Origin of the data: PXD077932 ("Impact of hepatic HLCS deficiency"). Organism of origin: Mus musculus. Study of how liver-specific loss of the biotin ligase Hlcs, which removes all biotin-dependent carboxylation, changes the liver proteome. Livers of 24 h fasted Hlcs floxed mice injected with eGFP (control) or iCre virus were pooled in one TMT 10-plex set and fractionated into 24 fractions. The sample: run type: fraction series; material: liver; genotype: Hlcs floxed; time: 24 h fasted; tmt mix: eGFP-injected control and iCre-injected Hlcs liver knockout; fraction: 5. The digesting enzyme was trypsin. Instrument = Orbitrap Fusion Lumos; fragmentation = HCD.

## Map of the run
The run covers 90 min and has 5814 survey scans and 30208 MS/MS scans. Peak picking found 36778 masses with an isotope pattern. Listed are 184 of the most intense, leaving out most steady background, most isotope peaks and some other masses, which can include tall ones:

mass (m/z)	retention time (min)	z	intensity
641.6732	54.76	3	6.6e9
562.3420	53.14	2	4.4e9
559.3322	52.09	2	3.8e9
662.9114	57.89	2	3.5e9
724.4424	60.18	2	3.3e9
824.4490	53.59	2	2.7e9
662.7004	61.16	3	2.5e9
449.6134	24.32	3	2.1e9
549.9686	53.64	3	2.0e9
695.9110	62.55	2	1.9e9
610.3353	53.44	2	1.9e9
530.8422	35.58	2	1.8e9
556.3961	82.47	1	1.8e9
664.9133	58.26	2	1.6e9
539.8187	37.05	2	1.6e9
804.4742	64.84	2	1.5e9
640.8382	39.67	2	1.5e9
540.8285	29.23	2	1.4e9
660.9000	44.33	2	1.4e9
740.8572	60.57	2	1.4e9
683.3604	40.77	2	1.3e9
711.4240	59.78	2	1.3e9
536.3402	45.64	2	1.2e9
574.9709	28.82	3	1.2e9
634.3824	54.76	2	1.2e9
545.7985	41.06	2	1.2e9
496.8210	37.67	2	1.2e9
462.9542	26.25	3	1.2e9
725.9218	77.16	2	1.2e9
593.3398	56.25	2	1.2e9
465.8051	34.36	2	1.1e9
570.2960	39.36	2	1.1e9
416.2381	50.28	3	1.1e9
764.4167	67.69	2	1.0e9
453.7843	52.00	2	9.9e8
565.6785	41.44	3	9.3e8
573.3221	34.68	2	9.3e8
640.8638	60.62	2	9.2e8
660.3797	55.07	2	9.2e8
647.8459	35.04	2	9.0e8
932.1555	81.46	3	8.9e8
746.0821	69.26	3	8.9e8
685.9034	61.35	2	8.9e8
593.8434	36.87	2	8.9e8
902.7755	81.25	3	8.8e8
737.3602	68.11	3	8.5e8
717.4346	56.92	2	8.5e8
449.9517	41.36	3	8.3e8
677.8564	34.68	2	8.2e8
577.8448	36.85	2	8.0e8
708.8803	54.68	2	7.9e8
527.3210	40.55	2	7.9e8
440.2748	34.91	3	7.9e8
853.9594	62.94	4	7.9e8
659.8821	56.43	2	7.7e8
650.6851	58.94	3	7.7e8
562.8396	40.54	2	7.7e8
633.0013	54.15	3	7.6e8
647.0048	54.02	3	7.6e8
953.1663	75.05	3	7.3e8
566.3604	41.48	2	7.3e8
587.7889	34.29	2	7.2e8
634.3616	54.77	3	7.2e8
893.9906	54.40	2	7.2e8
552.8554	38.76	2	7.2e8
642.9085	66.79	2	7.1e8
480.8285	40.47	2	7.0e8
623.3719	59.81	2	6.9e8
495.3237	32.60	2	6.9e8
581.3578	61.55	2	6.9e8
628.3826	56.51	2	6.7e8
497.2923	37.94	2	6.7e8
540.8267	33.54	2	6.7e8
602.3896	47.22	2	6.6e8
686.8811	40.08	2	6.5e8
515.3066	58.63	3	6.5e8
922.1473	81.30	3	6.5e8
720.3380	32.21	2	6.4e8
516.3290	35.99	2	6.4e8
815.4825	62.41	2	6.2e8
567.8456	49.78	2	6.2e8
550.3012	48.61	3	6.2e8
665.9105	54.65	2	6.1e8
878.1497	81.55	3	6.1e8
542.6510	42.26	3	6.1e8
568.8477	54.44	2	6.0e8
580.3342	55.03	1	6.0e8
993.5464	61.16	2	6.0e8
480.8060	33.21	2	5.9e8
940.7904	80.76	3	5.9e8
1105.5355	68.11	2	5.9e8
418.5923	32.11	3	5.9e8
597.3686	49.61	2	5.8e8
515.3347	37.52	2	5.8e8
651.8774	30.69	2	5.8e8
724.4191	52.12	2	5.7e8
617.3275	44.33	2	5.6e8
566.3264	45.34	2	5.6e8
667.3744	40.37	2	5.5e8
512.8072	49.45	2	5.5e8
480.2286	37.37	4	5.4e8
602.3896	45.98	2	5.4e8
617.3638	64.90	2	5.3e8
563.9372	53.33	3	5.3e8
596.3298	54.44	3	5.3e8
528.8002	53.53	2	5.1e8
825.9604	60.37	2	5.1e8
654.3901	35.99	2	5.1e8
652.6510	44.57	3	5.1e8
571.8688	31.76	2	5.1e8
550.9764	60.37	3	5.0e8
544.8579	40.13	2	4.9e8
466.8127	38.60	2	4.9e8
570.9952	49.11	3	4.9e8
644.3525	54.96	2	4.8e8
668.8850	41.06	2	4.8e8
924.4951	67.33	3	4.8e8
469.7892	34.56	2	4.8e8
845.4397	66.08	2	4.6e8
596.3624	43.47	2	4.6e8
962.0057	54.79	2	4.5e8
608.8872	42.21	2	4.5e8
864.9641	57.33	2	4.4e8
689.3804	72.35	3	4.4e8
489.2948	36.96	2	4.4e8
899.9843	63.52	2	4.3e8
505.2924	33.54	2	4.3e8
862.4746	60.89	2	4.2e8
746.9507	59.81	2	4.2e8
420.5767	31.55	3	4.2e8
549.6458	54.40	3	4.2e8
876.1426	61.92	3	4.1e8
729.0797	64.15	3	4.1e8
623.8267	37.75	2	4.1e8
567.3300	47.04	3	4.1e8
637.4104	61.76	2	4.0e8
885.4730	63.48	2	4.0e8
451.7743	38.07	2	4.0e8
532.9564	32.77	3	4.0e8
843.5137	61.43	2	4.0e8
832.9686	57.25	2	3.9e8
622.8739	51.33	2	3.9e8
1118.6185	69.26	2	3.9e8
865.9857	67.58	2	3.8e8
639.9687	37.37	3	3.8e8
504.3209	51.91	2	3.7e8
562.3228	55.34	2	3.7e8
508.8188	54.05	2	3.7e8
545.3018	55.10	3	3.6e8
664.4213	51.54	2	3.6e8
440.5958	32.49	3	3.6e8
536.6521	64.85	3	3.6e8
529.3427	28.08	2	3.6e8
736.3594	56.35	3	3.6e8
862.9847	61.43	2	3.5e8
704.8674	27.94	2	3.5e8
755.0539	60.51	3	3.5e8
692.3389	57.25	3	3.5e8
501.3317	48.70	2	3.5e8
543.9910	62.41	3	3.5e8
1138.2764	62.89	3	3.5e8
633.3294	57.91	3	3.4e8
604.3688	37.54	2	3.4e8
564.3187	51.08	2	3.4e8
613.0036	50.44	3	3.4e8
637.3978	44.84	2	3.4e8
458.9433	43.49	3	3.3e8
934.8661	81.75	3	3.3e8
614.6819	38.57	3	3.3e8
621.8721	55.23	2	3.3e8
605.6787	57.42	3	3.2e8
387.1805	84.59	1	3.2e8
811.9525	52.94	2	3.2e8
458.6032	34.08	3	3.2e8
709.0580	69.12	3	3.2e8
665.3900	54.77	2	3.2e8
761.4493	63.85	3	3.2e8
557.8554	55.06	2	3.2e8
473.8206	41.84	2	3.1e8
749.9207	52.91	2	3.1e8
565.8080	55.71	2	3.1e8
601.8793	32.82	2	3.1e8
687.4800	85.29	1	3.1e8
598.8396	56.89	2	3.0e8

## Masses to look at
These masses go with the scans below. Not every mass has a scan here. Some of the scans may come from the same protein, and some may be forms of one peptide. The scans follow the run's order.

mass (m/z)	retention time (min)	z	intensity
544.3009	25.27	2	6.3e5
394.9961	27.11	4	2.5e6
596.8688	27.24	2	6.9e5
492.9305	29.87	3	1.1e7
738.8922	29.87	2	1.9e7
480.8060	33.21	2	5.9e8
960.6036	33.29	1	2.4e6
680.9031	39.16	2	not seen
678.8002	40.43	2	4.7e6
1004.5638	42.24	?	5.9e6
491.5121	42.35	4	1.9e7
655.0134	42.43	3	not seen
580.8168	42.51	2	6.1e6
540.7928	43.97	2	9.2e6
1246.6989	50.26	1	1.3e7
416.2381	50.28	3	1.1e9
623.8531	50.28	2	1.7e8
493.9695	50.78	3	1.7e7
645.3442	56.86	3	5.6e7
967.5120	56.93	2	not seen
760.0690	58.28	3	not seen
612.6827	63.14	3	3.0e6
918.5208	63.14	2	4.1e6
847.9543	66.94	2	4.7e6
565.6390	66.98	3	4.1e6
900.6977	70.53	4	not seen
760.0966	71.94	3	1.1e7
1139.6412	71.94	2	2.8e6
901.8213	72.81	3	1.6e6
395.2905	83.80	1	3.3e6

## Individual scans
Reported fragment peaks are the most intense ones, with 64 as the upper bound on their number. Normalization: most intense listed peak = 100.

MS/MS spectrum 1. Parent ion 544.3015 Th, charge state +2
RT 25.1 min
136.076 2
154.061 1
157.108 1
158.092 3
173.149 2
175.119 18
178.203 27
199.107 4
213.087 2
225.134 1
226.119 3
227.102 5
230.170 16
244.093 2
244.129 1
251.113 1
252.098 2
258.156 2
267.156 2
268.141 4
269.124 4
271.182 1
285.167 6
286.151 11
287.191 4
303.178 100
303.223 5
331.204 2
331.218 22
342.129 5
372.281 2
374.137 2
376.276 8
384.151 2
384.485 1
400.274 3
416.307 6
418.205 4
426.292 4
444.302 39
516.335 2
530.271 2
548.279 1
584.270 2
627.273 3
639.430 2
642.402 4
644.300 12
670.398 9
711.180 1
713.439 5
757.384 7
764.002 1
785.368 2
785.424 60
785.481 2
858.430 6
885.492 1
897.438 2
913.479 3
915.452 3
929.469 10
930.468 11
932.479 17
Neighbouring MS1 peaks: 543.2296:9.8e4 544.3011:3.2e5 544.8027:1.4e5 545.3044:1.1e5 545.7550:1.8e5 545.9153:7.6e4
Fragment annotation:
303.18  y2+
785.42  b5+
444.30  b2+
331.22  b1+
175.12  y1+
230.17  intact tag
644.30  y5+
286.15  y2-NH3+
670.40  b4+
757.38  y6+
416.31  a2+
285.17  y2-H2O+
303.22  a1+
227.10  int. PE
342.13  int. PED
642.40  a4+
426.29  b2-H2O+
418.21  y3+
199.11  int. PE-CO
627.27  y5-NH3+
913.48  b6+
158.09  y1-NH3+
244.09  int. DQ
885.49  a6+
157.11  y1-H2O+
Putative peptide: (+229.16)-TLPEDQR, probability 95%
Protein: Albumin (Alb, P07724)

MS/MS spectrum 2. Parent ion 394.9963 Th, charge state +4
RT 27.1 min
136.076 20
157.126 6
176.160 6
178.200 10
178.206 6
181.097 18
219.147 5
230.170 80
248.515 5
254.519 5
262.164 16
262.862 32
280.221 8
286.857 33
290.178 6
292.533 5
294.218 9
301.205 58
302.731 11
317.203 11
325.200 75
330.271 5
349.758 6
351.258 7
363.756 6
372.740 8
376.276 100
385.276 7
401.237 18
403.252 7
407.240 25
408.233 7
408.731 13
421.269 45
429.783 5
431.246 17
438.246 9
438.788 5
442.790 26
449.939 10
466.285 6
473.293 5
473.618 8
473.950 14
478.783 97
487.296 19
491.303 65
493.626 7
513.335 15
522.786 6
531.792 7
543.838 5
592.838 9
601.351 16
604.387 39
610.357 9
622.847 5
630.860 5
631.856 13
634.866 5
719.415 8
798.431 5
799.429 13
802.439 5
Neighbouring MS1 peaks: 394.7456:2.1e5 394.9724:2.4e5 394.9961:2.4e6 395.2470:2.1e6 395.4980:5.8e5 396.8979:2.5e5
Fragment annotation:
376.28  y1+
478.78  b4-NH3++
230.17  intact tag
325.20  b4+++
491.30  y2+
421.27  b3-NH3++
604.39  y3+
286.86  b3+++
487.30  b4++
401.24  b6+++
601.35  b6++
294.22  b1++
592.84  b6-NH3++
719.42  y4+
363.76  b2-NH3++
248.52  b2+++
473.29  y2-H2O+
429.78  b3++
543.84  b5++
Putative peptide: (+229.16)-K(+229.16)RDDLDK(+229.16), probability 99%
Protein: Spectrin alpha chain, erythrocytic 1 (Spta1, P08032)

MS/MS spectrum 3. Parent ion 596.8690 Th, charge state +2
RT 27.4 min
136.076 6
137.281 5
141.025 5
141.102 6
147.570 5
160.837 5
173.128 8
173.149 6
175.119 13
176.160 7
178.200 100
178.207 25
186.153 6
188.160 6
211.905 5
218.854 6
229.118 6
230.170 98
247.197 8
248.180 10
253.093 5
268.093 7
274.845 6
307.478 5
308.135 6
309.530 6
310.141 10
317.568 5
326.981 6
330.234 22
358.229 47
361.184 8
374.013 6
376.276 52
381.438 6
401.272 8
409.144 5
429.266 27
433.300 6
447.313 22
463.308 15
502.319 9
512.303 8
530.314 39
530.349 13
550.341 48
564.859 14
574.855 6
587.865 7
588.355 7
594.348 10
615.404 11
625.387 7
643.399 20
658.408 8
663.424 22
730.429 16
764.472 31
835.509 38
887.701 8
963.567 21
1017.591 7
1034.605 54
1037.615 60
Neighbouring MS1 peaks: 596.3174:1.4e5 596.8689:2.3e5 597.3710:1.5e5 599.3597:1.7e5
Fragment annotation:
230.17  intact tag
376.28  y1+
550.34  y3+
358.23  b1+
530.31  b3+
835.51  y6+
764.47  y5+
429.27  b2+
330.23  a1+
663.42  y4+
643.40  b4+
730.43  b5+
463.31  y2+
615.40  a4+
502.32  a3+
401.27  a2+
512.30  b3-H2O+
587.87  p-H2O++
588.36  p-NH3++
625.39  b4-H2O+
Putative peptide: (+229.16)-QATISSK(+229.16), probability 99%
Protein: Albumin (Alb, P07724)

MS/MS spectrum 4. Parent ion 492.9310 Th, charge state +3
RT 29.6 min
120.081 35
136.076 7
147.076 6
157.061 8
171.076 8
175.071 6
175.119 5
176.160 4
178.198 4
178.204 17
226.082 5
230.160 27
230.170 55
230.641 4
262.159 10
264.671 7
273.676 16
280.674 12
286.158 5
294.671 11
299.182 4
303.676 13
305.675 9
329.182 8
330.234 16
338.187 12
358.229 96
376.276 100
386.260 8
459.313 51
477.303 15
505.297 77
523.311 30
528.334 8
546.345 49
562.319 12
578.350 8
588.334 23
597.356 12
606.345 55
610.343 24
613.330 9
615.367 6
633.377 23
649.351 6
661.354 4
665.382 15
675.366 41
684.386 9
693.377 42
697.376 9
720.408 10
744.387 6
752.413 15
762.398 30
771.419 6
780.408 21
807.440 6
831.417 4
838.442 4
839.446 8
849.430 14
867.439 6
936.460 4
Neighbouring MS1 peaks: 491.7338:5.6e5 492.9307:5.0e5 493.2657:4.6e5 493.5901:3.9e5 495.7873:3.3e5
Fragment annotation:
376.28  y1+
358.23  b1+
505.30  b2+
606.35  b3+
230.17  intact tag
459.31  y2-CH4SO+
546.35  y3-CH4SO+
693.38  b4+
675.37  b4-H2O+
120.08  imm F
523.31  y2+
762.40  b5-H2O+
230.16  y2-CH4SO++
610.34  y3+
633.38  y4-CH4SO+
588.33  b3-H2O+
780.41  b5+
330.23  a1+
273.68  y3-CH4SO++
477.30  a2+
752.41  a5+
665.38  a4+
849.43  b6-H2O+
720.41  y5-CH4SO+
262.16  y2++
305.68  y3++
697.38  y4+
578.35  a3+
839.45  a6+
157.06  int. SS-H2O
147.08  int. SS-CO
807.44  y6-CH4SO+
867.44  b6+
175.07  int. SS
936.46  b7-H2O+
Putative peptide: (+229.16)-QFTSSSSM(+15.99)K(+229.16), probability 99%
Protein: Keratin, type I cytoskeletal 16 (KRT16, P08779, Homo sapiens) (or a close relative), a common contaminant

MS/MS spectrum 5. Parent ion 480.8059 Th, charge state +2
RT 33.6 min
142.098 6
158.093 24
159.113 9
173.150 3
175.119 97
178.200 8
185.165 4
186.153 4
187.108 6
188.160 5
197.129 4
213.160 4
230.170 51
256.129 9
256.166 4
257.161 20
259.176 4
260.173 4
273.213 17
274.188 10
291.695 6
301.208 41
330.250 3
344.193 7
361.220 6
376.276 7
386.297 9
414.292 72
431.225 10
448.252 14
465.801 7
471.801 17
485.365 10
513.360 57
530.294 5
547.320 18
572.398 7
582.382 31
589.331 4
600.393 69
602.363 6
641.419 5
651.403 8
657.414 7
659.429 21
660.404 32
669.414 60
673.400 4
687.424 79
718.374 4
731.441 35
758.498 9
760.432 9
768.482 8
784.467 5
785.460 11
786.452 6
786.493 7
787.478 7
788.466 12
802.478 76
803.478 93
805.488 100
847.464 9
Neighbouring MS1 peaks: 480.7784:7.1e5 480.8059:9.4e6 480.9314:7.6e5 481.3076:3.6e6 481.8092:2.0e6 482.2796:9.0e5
Fragment annotation:
175.12  y1+
687.42  b5+
414.29  b2+
600.39  b4+
669.41  b5-H2O+
513.36  b3+
230.17  intact tag
301.21  b1+
660.40  y6+
582.38  b4-H2O+
158.09  y1-NH3+
659.43  a5+
257.16  y2-NH3+
547.32  y5+
273.21  a1+
471.80  p-H2O++
448.25  y4+
431.23  y4-NH3+
485.37  a3+
274.19  y2+
758.50  a6+
386.30  a2+
159.11  int. VS-CO
768.48  b6-H2O+
344.19  y3-NH3+
572.40  a4+
786.49  b6+
361.22  y3+
187.11  int. VS
530.29  y5-NH3+
185.17  int. LV-CO
213.16  int. LV
Putative peptide: (+229.16)-ALVSSVR, probability 99%
Protein: Albumin (Alb, P07724)

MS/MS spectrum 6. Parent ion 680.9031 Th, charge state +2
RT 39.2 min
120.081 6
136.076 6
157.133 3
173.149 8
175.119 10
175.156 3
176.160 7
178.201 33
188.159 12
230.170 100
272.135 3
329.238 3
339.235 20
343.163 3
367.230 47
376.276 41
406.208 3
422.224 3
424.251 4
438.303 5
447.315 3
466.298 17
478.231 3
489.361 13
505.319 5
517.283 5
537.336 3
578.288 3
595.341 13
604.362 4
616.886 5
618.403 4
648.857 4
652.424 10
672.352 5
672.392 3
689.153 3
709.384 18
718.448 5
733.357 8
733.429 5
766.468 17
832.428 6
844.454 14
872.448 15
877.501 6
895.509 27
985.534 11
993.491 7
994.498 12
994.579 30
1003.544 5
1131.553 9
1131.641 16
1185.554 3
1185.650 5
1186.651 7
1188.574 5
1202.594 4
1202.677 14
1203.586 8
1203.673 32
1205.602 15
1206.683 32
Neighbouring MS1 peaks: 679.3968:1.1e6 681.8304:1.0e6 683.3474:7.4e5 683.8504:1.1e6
Fragment annotation:
230.17  intact tag
367.23  b1+
376.28  y1+
994.58  y6+
895.51  y5+
339.24  a1+
709.38  b4+
466.30  b2+
766.47  y4+
872.45  b5+
844.45  a5+
489.36  y2+
595.34  b3+
985.53  b6+
652.42  y3+
136.08  imm Y
877.50  y5-H2O+
438.30  a2+
672.39  p-NH3++
343.16  int. VEN
Putative peptide: (+229.16)-HVENYLK(+229.16), probability 99%
Protein: Delta(24)-sterol reductase (Dhcr24, Q8VCH6)

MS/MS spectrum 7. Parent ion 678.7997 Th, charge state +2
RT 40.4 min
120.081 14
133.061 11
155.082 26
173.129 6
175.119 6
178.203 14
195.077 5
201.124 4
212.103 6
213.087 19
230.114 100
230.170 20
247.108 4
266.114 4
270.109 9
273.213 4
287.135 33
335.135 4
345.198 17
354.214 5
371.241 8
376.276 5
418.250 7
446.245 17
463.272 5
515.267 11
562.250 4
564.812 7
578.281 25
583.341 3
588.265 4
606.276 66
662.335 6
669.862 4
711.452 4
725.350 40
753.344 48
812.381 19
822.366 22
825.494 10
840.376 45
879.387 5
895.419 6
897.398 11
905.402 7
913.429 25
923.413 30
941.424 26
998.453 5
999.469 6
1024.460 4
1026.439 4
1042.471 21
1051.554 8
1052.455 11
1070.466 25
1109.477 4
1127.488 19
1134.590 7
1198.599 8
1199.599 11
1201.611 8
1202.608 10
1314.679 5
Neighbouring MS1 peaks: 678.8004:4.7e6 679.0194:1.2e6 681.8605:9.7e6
Fragment annotation:
230.11  y2+
606.28  b3+
753.34  b4+
840.38  b5+
725.35  a4+
287.14  y3+
923.41  b6-H2O+
941.42  b6+
155.08  int. GP
1070.47  b7+
578.28  a3+
913.43  a6+
822.37  b5-H2O+
1042.47  a7+
230.17  intact tag
213.09  y2-NH3+
1127.49  b8+
812.38  a5+
446.25  b2+
345.20  b1+
120.08  imm F
1052.46  b7-H2O+
133.06  y1+
270.11  y3-NH3+
418.25  a2+
212.10  y2-H2O+
1109.48  b8-H2O+
588.27  b3-H2O+
Putative peptide: (+229.16)-DTC(+57.02)FSTEGPN, probability 99%
Protein: Albumin (Alb, P07724)

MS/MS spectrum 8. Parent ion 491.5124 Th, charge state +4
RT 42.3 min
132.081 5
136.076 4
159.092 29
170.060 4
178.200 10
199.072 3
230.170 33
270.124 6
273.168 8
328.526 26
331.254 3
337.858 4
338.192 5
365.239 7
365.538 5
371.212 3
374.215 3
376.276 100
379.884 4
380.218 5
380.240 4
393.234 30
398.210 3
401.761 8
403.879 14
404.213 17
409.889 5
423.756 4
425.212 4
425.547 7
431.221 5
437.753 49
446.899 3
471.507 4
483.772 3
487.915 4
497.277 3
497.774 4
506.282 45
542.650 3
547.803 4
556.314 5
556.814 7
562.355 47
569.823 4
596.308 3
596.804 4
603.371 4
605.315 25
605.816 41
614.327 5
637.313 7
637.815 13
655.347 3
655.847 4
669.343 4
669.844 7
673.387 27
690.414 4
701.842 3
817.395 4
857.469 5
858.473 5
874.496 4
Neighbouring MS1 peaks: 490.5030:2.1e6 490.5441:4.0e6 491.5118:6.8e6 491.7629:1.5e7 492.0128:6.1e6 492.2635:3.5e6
Fragment annotation:
376.28  y1+
437.75  b5++
562.36  y2+
506.28  b6++
230.17  intact tag
393.23  b1+
159.09  imm W
673.39  y3-NH3+
273.17  y2-NH3++
637.31  b8++
365.24  a1+
858.47  b5-NH3+ iso1
857.47  b5-NH3+
338.19  b6+++ iso1
690.41  y3+
425.21  b8+++
337.86  b6+++
136.08  imm Y
497.77  b6-NH3++
603.37  b3+
874.50  b5+
380.24  b4++
497.28  b6-H2O++
Putative peptide: (+229.16)-YPIRDHM(+15.99)DQWK(+229.16), probability 99%
Protein: Sterol 26-hydroxylase, mitochondrial (Cyp27a1, Q9DBG1)

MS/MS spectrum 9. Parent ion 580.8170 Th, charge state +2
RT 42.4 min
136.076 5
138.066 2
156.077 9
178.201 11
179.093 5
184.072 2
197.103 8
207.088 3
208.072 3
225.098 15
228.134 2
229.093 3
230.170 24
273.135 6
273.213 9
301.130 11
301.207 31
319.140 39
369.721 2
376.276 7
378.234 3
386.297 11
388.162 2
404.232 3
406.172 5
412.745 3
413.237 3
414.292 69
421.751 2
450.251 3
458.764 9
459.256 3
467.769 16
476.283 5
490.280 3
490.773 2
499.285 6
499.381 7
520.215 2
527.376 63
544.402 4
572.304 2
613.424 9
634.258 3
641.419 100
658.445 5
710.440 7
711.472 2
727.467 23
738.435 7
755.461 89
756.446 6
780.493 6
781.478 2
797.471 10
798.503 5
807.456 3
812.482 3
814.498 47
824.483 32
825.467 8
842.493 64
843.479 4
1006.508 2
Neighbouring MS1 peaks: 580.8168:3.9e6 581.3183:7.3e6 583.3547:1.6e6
Fragment annotation:
641.42  b4+
755.46  b5+
414.29  b2+
842.49  b6+
527.38  b3+
814.50  a6+
319.14  y2+
824.48  b6-H2O+
301.21  b1+
230.17  intact tag
727.47  a5+
225.10  int. SH
301.13  y2-H2O+
386.30  a2+
613.42  a4+
273.21  a1+
825.47  b6-NH3+
197.10  int. SH-CO
738.44  b5-NH3+
499.38  a3+
406.17  y3+
136.08  imm Y
229.09  int. NN
207.09  int. SH-H2O
634.26  y5+
490.28  b7++
572.30  p-NH3++
388.16  y3-H2O+
520.22  y4+
228.13  int. LN
Putative peptide: (+229.16)-ALLNNSHY, probability 99%
Protein: Dihydrolipoyl dehydrogenase, mitochondrial (Dld, O08749)

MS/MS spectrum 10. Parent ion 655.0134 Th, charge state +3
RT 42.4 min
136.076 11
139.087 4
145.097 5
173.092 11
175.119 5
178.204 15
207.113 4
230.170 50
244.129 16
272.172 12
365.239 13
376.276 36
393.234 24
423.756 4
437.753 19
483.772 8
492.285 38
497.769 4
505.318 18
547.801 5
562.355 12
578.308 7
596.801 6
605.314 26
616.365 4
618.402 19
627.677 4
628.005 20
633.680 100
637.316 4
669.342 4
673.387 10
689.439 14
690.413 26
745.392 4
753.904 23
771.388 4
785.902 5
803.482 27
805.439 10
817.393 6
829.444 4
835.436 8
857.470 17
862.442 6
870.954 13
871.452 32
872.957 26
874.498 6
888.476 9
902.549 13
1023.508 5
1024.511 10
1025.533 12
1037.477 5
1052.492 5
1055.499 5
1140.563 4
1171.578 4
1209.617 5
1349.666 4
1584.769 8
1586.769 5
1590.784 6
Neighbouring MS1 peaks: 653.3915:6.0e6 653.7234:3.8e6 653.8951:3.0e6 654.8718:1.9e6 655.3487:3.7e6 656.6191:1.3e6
The same neutral mass as scan 8, at another charge and at about the same time. Shared peaks include scan 8's b1+, b5+, b5++, b8++, y1+, y2+ and y3+.
Fragment annotation:
633.68  p-CH4SO+++
230.17  intact tag
376.28  y1+
690.41  y3+
393.23  b1+
753.90  y10-CH4SO++
437.75  b5++
857.47  b5-NH3+
365.24  a1+
562.36  y2+
1025.53  y6-CH4SO+
136.08  imm Y
673.39  y3-NH3+
805.44  y4+
888.48  y5-CH4SO+
874.50  b5+
785.90  y10++
1209.62  b8-CH4SO+
1140.56  y7-CH4SO+
637.32  b8++
497.77  b6-NH3++
Putative peptide: (+229.16)-YPIRDHM(+15.99)DQWK(+229.16), probability 99%
Protein: Sterol 26-hydroxylase, mitochondrial (Cyp27a1, Q9DBG1)

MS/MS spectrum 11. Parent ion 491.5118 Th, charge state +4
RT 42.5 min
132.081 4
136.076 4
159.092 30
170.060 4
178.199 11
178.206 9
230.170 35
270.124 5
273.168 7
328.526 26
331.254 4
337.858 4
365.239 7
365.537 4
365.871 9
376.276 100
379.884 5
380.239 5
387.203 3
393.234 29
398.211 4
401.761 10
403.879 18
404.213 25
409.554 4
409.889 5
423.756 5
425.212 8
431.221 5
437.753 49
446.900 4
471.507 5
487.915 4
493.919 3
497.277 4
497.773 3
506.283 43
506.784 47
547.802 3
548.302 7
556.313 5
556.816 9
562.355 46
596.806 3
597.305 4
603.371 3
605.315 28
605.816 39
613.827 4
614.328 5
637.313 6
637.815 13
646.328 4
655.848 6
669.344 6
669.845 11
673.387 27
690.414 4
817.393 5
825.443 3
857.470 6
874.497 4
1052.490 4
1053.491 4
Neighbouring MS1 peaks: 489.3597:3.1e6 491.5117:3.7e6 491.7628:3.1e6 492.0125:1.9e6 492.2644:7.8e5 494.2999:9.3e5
Same neutral mass as scan 10, at another charge and at about the same time. Recurring here: scan 10's b1+, b5+, b5++, b8++, y1+, y2+ and y3+.
Fragment annotation:
376.28  y1+
437.75  b5++
506.78  b6++ iso1
562.36  y2+
506.28  b6++
230.17  intact tag
159.09  imm W
393.23  b1+
673.39  y3-NH3+
425.21  b8+++
273.17  y2-NH3++
365.24  a1+
637.31  b8++
857.47  b5-NH3+
380.24  b4++
337.86  b6+++
690.41  y3+
874.50  b5+
497.28  b6-H2O++
136.08  imm Y
603.37  b3+
497.77  b6-NH3++
Putative peptide: (+229.16)-YPIRDHM(+15.99)DQWK(+229.16), probability 99%
Protein: Sterol 26-hydroxylase, mitochondrial (Cyp27a1, Q9DBG1)

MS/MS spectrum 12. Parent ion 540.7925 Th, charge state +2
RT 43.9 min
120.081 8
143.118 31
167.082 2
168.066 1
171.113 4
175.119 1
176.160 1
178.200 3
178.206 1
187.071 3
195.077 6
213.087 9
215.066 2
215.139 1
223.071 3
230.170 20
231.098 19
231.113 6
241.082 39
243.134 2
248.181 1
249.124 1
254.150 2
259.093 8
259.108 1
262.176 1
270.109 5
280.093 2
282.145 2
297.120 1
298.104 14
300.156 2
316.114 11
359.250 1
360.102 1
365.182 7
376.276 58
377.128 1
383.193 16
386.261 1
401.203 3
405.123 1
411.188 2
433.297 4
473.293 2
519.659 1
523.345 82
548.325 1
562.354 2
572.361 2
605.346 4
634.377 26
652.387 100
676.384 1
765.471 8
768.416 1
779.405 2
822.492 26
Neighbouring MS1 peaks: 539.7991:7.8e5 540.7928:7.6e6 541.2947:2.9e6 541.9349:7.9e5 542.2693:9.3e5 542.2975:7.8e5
Fragment annotation:
652.39  y3+
523.35  y2+
376.28  y1+
241.08  b2-H2O+
143.12  int. GI-CO
634.38  y3-H2O+
822.49  y5+
230.17  intact tag
231.10  a2+
298.10  b3-H2O+
316.11  b3+
259.09  b2+
765.47  y4+
120.08  imm F
171.11  int. GI
187.07  int. EG
243.13  int. IE
300.16  int. EGI
411.19  b4-H2O+
282.15  int. EGI-H2O
215.14  int. IE-CO
359.25  y1-NH3+
Putative peptide: EEGIEFK(+229.16), probability 98%
Protein: Dihydrolipoyl dehydrogenase, mitochondrial (Dld, O08749)

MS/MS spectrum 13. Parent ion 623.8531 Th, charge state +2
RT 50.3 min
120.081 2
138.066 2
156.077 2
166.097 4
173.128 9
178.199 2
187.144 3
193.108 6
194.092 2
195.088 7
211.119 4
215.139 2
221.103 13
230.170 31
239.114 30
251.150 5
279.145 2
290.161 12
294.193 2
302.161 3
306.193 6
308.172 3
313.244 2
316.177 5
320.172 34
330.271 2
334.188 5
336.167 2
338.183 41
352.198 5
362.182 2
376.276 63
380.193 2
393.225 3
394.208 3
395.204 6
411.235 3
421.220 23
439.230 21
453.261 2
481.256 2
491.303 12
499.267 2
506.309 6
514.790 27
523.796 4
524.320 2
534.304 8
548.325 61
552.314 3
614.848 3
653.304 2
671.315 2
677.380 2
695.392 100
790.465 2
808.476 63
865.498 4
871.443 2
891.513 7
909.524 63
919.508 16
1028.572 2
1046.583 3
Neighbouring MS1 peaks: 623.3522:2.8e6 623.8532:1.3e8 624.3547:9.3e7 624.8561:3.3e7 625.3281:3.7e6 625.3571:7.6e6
Fragment annotation:
695.39  y4+
808.48  y5+
376.28  y1+
909.52  y6+
548.33  y3+
338.18  b3+
320.17  b3-H2O+
230.17  intact tag
239.11  int. HT
514.79  y7-H2O++
421.22  b4-H2O+
439.23  b4+
221.10  int. HT-H2O
491.30  y2+
173.13  a2+
534.30  b5-H2O+
891.51  y6-H2O+
334.19  int. LHT-H2O
251.15  int. LH
352.20  int. LHT
211.12  int. HT-CO
523.80  y7++
411.24  a4+
187.14  int. TL-CO
614.85  p-H2O++
1046.58  y7+
552.31  b5+
524.32  a5+
215.14  int. TL
120.08  imm F
1028.57  y7-H2O+
499.27  int. HTLF
790.47  y5-H2O+
677.38  y4-H2O+
Putative peptide: SLHTLFGDK(+229.16), probability 99%
Protein: Albumin (Alb, P07724)

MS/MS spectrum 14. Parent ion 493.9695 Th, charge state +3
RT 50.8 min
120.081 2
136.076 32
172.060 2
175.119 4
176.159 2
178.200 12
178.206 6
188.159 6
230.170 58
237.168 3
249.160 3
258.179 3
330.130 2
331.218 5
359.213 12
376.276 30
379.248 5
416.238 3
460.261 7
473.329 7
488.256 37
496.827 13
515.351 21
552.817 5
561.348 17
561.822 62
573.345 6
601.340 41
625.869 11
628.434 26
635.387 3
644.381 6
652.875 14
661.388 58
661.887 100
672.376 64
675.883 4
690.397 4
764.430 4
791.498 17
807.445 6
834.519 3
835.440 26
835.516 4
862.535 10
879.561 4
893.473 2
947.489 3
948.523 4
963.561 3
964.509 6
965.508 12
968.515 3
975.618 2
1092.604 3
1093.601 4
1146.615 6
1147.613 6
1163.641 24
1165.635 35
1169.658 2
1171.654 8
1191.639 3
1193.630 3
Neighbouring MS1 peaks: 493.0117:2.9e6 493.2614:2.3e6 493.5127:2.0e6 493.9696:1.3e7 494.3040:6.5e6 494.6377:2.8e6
Fragment annotation:
672.38  b4+
230.17  intact tag
601.34  b3+
488.26  b2+
136.08  imm Y
376.28  y1+
835.44  b5+
628.43  y3-NH3+
515.35  y2-NH3+
561.35  y7++
791.50  y4-NH3+
496.83  y6++
359.21  b1+
862.54  y5-NH3+
460.26  a2+
573.35  a3+
807.45  a5+
644.38  a4+
552.82  b7++
331.22  a1+
948.52  b6+
879.56  y5+
258.18  y2-NH3++
975.62  y6-NH3+
Putative peptide: (+229.16)-EELAYLRK(+229.16), probability 99%
Protein: Keratin, type I cytoskeletal 16 (KRT16, P08779, Homo sapiens) (or a close relative), a common contaminant

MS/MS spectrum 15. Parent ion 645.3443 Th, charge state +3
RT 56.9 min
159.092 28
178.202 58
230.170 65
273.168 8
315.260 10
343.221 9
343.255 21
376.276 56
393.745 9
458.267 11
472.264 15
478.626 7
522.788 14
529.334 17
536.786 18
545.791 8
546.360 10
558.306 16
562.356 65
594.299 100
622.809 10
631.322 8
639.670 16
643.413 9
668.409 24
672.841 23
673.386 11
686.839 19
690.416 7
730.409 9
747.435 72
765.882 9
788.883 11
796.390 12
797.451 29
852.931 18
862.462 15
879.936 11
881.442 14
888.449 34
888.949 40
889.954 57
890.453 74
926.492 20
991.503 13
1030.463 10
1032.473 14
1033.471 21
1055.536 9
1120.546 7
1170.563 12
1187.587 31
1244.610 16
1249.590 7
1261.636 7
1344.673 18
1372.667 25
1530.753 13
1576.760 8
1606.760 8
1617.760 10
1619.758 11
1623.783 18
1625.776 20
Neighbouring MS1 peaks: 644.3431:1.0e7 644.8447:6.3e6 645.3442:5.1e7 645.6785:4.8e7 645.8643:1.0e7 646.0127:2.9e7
Fragment annotation:
594.30  b7++
747.44  y4+
230.17  intact tag
562.36  y2+
376.28  y1+
1187.59  b7+
797.45  b4-NH3+
159.09  imm W
1372.67  b9+
668.41  b3-NH3+
343.26  b1+
926.49  b5-NH3+
686.84  b9++
1344.67  a9+
536.79  b6++
529.33  b2+
1244.61  b8+
639.67  p-NH3+++
472.26  b5++
862.46  y5+
991.50  y6+
796.39  y10++
1170.56  b7-NH3+
673.39  y3-NH3+
622.81  b8++
315.26  a1+
1055.54  b6-NH3+
730.41  y4-NH3+
343.22  b3++
273.17  y2-NH3++
1249.59  y8+
1120.55  y7+
690.42  y3+
Putative peptide: (+229.16)-LWREEEDGQWK(+229.16), probability 99%
Protein: Protein SEC13 homolog (Sec13, Q9D1M0)

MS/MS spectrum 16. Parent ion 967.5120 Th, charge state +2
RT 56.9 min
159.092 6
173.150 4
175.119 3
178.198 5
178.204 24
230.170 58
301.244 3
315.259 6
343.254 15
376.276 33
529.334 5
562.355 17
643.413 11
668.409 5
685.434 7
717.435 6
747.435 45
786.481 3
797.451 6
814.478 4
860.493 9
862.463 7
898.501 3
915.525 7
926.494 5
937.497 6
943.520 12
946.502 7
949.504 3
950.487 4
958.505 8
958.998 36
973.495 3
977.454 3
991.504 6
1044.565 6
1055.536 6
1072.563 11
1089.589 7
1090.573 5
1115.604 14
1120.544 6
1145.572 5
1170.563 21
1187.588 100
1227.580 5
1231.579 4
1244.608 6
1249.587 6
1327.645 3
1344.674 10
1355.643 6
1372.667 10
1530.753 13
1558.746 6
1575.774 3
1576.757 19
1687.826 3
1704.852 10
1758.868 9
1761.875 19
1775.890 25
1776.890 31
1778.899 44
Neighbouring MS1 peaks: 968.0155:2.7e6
The same neutral mass as scan 15, at another charge and at about the same time. Shared peaks include scan 15's b9+, y1+, y2+, y4+, y5+, y6+, y7+ and y8+.
Fragment annotation:
1187.59  b7+
230.17  intact tag
747.44  y4+
959.00  p-NH3++
376.28  y1+
1170.56  b7-NH3+
562.36  y2+
343.25  b1+
1530.75  a10+
943.52  b5+
1072.56  b6+
1344.67  a9+
1372.67  b9+
958.51  p-H2O++
685.43  b3+
915.53  a5+
862.46  y5+
991.50  y6+
315.26  a1+
1249.59  y8+
159.09  imm W
797.45  b4-NH3+
1244.61  b8+
1558.75  b10+
1355.64  b9-NH3+
1120.54  y7+
1055.54  b6-NH3+
1044.57  a6+
668.41  b3-NH3+
1227.58  b8-NH3+
529.33  b2+
926.49  b5-NH3+
1231.58  y8-H2O+
814.48  b4+
973.50  y6-H2O+
786.48  a4+
Putative peptide: (+229.16)-LWREEEDGQWK(+229.16), probability 99%
Protein: Protein SEC13 homolog (Sec13, Q9D1M0)

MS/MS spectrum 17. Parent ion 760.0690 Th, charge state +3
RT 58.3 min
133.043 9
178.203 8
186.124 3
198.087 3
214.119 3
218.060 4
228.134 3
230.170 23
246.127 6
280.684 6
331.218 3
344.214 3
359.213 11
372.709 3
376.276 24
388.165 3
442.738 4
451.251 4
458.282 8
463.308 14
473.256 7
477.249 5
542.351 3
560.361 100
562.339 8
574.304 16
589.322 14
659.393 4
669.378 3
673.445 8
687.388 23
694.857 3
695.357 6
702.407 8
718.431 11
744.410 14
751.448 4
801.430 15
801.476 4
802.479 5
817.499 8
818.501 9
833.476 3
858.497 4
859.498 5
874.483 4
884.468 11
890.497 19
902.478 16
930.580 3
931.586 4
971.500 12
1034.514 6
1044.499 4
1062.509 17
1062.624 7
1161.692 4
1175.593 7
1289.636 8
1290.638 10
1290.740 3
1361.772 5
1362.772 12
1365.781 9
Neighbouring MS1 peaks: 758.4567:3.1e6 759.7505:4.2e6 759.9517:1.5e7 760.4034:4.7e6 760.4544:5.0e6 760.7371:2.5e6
Fragment annotation:
560.36  y3+
376.28  y1+
230.17  intact tag
687.39  b4+
890.50  y6+
1062.51  b8+
574.30  b3+
902.48  b7+
801.43  b6+
463.31  y2+
744.41  b5+
884.47  b7-H2O+
1290.64  b10+ iso1
133.04  imm C(cam)
673.45  y4+
1289.64  b10+
473.26  b2+
1175.59  b9+
1034.51  a8+
280.68  y3++
218.06  int. GC(+57.02)
874.48  a7+
1044.50  b8-H2O+
659.39  a4+
542.35  y3-H2O+
186.12  int. NV-CO
669.38  b4-H2O+
833.48  y5+
388.17  int. C(+57.02)LN
344.21  b1+
228.13  int. LN
214.12  int. NV
Putative peptide: (+229.16)-NETLGGTC(+57.02)LNVGC(+57.02)IPSK(+229.16), probability 99%
Protein: Dihydrolipoyl dehydrogenase, mitochondrial (Dld, O08749)
Another precursor seems to contribute: (+229.16)-EVMIVGVGEK(+229.16) (2+), giving b2+ 458.28, y3+ 562.34, b3+ 589.32, b4+ 702.41, y5+ 718.43, b5+ 801.48, y6+ 817.50, b6+ 858.50, y7+ 930.58

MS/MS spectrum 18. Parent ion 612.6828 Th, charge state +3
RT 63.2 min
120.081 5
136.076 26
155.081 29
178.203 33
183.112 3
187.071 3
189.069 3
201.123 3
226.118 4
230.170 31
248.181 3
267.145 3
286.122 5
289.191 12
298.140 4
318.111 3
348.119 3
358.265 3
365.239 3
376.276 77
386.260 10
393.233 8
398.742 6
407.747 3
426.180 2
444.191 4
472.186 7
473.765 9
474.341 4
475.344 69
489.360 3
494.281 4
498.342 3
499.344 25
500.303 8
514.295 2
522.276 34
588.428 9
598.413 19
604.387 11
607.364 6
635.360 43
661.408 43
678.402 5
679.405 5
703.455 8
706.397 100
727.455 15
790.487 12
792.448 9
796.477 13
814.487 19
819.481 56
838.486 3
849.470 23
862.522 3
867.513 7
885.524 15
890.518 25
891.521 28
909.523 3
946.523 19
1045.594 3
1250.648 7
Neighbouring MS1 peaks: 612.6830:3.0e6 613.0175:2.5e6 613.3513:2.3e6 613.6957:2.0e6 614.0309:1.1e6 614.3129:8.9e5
Fragment annotation:
706.40  b4+
376.28  y1+
475.34  y2+
819.48  b5+
661.41  y4+
635.36  b3+
522.28  b2+
230.17  intact tag
155.08  int. PG
891.52  b6+ iso1
136.08  imm Y
890.52  b6+
849.47  y6+
946.52  y7+
604.39  y3+
792.45  y5+
473.77  y7++
393.23  b1+
472.19  int. PGMGE
607.36  a3+
286.12  int. PGM
678.40  a4+
494.28  a2+
226.12  int. APG
318.11  int. MGE
189.07  int. GM
862.52  a6+
358.27  y1-H2O+
365.24  a1+
187.07  int. GE
Putative peptide: (+229.16)-YEIALAPGMGEVK(+229.16), probability 99%
Protein: Sterol 26-hydroxylase, mitochondrial (Cyp27a1, Q9DBG1)

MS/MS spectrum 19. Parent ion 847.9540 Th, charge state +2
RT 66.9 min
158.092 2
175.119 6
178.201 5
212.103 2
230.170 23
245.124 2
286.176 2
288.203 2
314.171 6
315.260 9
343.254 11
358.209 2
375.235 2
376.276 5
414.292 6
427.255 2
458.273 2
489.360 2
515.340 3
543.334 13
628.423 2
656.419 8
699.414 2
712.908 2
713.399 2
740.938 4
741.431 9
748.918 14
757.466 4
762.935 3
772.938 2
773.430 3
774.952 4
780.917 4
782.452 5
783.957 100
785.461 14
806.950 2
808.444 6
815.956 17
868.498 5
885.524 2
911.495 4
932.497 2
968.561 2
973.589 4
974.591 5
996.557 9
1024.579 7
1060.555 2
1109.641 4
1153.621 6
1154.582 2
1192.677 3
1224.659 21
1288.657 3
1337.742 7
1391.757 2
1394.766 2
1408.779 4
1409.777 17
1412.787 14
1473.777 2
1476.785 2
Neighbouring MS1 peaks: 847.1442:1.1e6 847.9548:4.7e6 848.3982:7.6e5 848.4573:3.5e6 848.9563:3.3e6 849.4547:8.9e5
Fragment annotation:
230.17  intact tag
815.96  p-CH4SO++
785.46  b5+
543.33  b3+
343.25  b1+
315.26  a1+
996.56  b7-CH4SO+
656.42  b4+
175.12  y1+
414.29  b2+
868.50  b6-CH4SO+
757.47  a5+
1109.64  b8-CH4SO+
1288.66  y11-CH4SO+
515.34  a3+
699.41  y6-CH4SO+
245.12  y2-NH3+
1060.56  b7+
458.27  y4-CH4SO+
932.50  b6+
375.24  y3+
158.09  y1-NH3+
628.42  a4+
358.21  y3-NH3+
Putative peptide: (+229.16)-IAELEM(+15.99)QLM(+15.99)LSR, probability 99%
Protein: Sterol 26-hydroxylase, mitochondrial (Cyp27a1, Q9DBG1)

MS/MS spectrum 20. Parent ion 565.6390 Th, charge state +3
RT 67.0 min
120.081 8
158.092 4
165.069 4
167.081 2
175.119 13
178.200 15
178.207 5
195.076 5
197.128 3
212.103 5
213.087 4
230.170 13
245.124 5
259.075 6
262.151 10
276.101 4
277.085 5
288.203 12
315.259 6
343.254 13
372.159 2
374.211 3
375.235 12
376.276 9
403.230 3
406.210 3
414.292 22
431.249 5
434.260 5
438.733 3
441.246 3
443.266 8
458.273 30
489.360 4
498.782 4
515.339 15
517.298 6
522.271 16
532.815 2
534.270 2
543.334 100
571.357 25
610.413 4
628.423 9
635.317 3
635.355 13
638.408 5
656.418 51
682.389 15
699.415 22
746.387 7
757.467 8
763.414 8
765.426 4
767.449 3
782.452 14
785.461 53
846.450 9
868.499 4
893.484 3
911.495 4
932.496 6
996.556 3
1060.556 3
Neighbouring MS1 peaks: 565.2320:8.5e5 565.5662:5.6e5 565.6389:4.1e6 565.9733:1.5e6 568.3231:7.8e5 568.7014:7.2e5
Same neutral mass as scan 19, in a different charge state and at about the same time. The peaks in common include that scan's b2+, b3+, b4+, b5+, b6+, b7+, y1+ and y3+.
Fragment annotation:
543.33  b3+
785.46  b5+
656.42  b4+
458.27  y4-CH4SO+
571.36  y5-CH4SO+
699.42  y6-CH4SO+
414.29  b2+
522.27  y4+
515.34  a3+
635.36  y5+
230.17  intact tag
343.25  b1+
175.12  y1+
375.24  y3+
262.15  y2+
846.45  y7-CH4SO+
628.42  a4+
763.41  y6+
757.47  a5+
746.39  y6-NH3+
315.26  a1+
259.08  int. EM(+15.99)-H2O
932.50  b6+
277.09  int. EM(+15.99)
245.12  y2-NH3+
638.41  b4-H2O+
868.50  b6-CH4SO+
158.09  y1-NH3+
276.10  int. M(+15.99)Q
767.45  b5-H2O+
996.56  b7-CH4SO+
374.21  int. LM(+15.99)L
1060.56  b7+
Putative peptide: (+229.16)-IAELEM(+15.99)QLM(+15.99)LSR, probability 99%
Protein: Sterol 26-hydroxylase, mitochondrial (Cyp27a1, Q9DBG1)

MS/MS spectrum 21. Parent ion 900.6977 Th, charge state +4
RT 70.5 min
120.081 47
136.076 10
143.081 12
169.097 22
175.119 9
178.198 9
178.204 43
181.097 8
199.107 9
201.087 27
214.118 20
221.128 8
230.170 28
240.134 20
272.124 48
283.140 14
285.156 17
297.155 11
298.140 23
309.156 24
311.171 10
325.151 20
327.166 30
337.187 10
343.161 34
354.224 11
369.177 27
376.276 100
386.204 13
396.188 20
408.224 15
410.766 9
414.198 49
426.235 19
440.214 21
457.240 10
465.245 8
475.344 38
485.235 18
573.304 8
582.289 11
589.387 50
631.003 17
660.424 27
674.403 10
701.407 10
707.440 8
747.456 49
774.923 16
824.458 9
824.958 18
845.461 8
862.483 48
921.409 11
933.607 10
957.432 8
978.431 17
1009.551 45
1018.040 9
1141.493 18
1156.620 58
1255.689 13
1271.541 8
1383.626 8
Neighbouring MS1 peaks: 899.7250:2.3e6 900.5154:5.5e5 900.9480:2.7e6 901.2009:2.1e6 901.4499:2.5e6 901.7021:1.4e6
Fragment annotation:
230.17  intact tag
824.96  b15++ iso1
1141.49  y10+
978.43  y9+
774.92  b14++
921.41  y8+
354.22  b5++
701.41  b13++
136.08  imm Y
457.24  y4-NH3+
933.61  b7+
824.46  b15++
175.12  y1+
410.77  b6++
1383.63  y12+
707.44  b5+
Putative peptide: (+229.16)-VLGAHILGPGAGEM(+15.99)VNEAALALEYGASC(+57.02)EDIAR, probability 85%; else another sequence or form, probability 15%
Protein: Dihydrolipoyl dehydrogenase, mitochondrial (Dld, O08749)

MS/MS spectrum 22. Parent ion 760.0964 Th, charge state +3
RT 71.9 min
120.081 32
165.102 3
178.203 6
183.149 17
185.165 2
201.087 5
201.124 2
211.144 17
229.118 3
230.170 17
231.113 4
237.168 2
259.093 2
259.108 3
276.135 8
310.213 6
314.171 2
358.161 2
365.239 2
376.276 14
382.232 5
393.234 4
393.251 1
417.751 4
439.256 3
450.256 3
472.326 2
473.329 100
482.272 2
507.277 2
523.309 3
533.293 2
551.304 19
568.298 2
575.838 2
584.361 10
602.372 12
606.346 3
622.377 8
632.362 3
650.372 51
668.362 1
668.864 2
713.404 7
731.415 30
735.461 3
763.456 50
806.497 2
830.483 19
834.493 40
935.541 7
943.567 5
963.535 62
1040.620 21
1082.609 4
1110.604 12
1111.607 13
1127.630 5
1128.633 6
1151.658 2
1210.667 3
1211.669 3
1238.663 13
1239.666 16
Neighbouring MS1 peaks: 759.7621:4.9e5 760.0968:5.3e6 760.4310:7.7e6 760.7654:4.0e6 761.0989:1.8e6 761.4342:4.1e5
Fragment annotation:
473.33  y2+
963.54  b7+
650.37  b4+
763.46  b5+
834.49  b6+
120.08  imm F
731.42  y4+
1040.62  y7+
830.48  y5+
551.30  b3+
211.14  int. PL
230.17  intact tag
183.15  int. PL-CO
1239.67  b9+ iso1
376.28  y1+
1111.61  b8+ iso1
1238.66  b9+
1110.60  b8+
602.37  y3+
584.36  y3-H2O+
276.14  int. FQ
622.38  a4+
935.54  a7+
713.40  y4-H2O+
310.21  int. PLV
201.09  int. AE
943.57  y6+
393.23  b1+
1082.61  a8+
632.36  b4-H2O+
229.12  int. VE
450.26  b2+
735.46  a5+
439.26  int. PLVE
1211.67  a9+ iso1
1210.67  a9+
523.31  a3+
806.50  a6+
237.17  y2++
533.29  b3-H2O+
201.12  int. TV
568.30  int. PLVEE
259.09  int. EE
1151.66  y8-NH3+
365.24  a1+
575.84  y8-H2O++
358.16  int. VEE
314.17  int. LAE
Putative peptide: (+229.16)-YGTVLAEFQPLVEEPK(+229.16), probability 99%
Protein: Albumin (Alb, P07724)

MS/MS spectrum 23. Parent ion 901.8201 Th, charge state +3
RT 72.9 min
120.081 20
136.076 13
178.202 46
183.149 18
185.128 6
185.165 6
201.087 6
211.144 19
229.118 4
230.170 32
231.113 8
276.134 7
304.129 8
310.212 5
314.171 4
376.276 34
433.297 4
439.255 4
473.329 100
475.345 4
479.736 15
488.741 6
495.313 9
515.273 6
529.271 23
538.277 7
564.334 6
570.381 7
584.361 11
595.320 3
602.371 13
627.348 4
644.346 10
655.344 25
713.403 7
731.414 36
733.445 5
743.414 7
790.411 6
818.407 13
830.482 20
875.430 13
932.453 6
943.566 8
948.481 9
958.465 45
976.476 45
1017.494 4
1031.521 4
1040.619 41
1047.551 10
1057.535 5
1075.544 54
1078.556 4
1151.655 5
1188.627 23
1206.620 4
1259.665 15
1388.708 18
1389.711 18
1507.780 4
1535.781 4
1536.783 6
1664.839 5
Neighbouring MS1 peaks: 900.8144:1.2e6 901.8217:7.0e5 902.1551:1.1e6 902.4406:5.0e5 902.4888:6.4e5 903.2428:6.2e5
Compared with scan 22, this peptide measures about 425.17 Da heavier. Shared peaks include scan 22's y1+, y2+, y3+, y4+, y5+, y6+ and y7+. Shifted by that mass: scan 22's b1+ to 818.41 (b5+ here), b2+ to 875.43 (b6+ here), b3+ to 976.48 (b7+ here), b4+ to 1075.54 (b8+ here), b5+ to 1188.63 (b9+ here).
Fragment annotation:
473.33  y2+
1075.54  b8+
958.47  b7-H2O+
976.48  b7+
1040.62  y7+
731.41  y4+
376.28  y1+
230.17  intact tag
655.34  b4+
1188.63  b9+
830.48  y5+
120.08  imm F
211.14  int. PL
183.15  int. PL-CO
1389.71  b11+ iso1
1388.71  b11+
1259.67  b10+
602.37  y3+
818.41  b5+
875.43  b6+
136.08  imm Y
584.36  y3-H2O+
1047.55  a8+
948.48  a7+
495.31  b3+
943.57  y6+
713.40  y4-H2O+
276.13  int. FQ
790.41  a5+
1536.78  b12+ iso1
201.09  int. AE
185.13  int. LA
310.21  int. PLV
1057.54  b8-H2O+
1151.66  y8-NH3+
1507.78  a12+
229.12  int. VE
439.26  int. PLVE
314.17  int. LAE
1535.78  b12+
627.35  a4+
Putative peptide: (+229.16)-PPAC(+57.02)YGTVLAEFQPLVEEPK(+229.16), probability 99%
Protein: Albumin (Alb, P07724)

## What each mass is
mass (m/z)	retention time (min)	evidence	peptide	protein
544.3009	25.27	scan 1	(+229.16)-TLPEDQR	Alb
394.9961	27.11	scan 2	(+229.16)-K(+229.16)RDDLDK(+229.16)	Spta1
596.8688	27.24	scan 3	(+229.16)-QATISSK(+229.16)	Alb
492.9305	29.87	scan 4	(+229.16)-QFTSSSSM(+15.99)K(+229.16)	KRT16 of Homo sapiens (or a close relative), a contaminant
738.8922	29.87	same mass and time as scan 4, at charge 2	(+229.16)-QFTSSSSM(+15.99)K(+229.16)	KRT16 of Homo sapiens (or a close relative), a contaminant
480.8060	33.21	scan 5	(+229.16)-ALVSSVR	Alb
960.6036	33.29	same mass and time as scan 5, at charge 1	(+229.16)-ALVSSVR	Alb
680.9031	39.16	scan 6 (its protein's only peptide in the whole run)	(+229.16)-HVENYLK(+229.16)	Dhcr24 (rests on one peptide)
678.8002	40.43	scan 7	(+229.16)-DTC(+57.02)FSTEGPN	Alb
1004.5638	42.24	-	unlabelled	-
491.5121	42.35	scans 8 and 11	(+229.16)-YPIRDHM(+15.99)DQWK(+229.16)	Cyp27a1
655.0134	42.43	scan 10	(+229.16)-YPIRDHM(+15.99)DQWK(+229.16)	Cyp27a1
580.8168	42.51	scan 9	(+229.16)-ALLNNSHY	Dld
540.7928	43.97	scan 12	EEGIEFK(+229.16)	Dld
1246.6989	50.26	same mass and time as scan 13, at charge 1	SLHTLFGDK(+229.16)	Alb
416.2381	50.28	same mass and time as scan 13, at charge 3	SLHTLFGDK(+229.16)	Alb
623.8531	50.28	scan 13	SLHTLFGDK(+229.16)	Alb
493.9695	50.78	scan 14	(+229.16)-EELAYLRK(+229.16)	KRT16 of Homo sapiens (or a close relative), a contaminant
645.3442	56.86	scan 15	(+229.16)-LWREEEDGQWK(+229.16)	Sec13
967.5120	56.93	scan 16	(+229.16)-LWREEEDGQWK(+229.16)	Sec13
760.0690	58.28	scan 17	(+229.16)-NETLGGTC(+57.02)LNVGC(+57.02)IPSK(+229.16)	Dld
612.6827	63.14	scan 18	(+229.16)-YEIALAPGMGEVK(+229.16)	Cyp27a1
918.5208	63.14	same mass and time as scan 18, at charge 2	(+229.16)-YEIALAPGMGEVK(+229.16)	Cyp27a1
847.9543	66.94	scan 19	(+229.16)-IAELEM(+15.99)QLM(+15.99)LSR	Cyp27a1
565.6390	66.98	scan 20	(+229.16)-IAELEM(+15.99)QLM(+15.99)LSR	Cyp27a1
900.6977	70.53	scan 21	(+229.16)-VLGAHILGPGAGEM(+15.99)VNEAALALEYGASC(+57.02)EDIAR	Dld
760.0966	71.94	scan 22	(+229.16)-YGTVLAEFQPLVEEPK(+229.16)	Alb
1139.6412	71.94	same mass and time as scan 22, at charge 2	(+229.16)-YGTVLAEFQPLVEEPK(+229.16)	Alb
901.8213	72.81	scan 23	(+229.16)-PPAC(+57.02)YGTVLAEFQPLVEEPK(+229.16)	Alb
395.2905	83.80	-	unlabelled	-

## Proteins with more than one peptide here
- Scans 1, 3, 5, 7, 13, 22 and 23: 7 peptides of Albumin (Alb, P07724). These scans cover residues 89-97, 213-219, 292-298, 390-409, 463-469 and 589-598 of its 608 residues.
- Scans 4 and 14: 2 peptides of Keratin, type I cytoskeletal 16 (KRT16, P08779, Homo sapiens), a common contaminant. These scans cover residues 7-15 and 246-253 of its 473 residues. 1 of the peptides could also come from a close relative.
- Scans 8, 10, 11, 18, 19 and 20: 3 peptides of Sterol 26-hydroxylase, mitochondrial (Cyp27a1, Q9DBG1). These scans cover residues 126-136, 484-495 and 500-512 of its 533 residues.
- Scans 9, 12, 17 and 21: 4 peptides of Dihydrolipoyl dehydrogenase, mitochondrial (Dld, O08749). These scans cover residues 73-97, 411-417 and 450-482 of its 509 residues.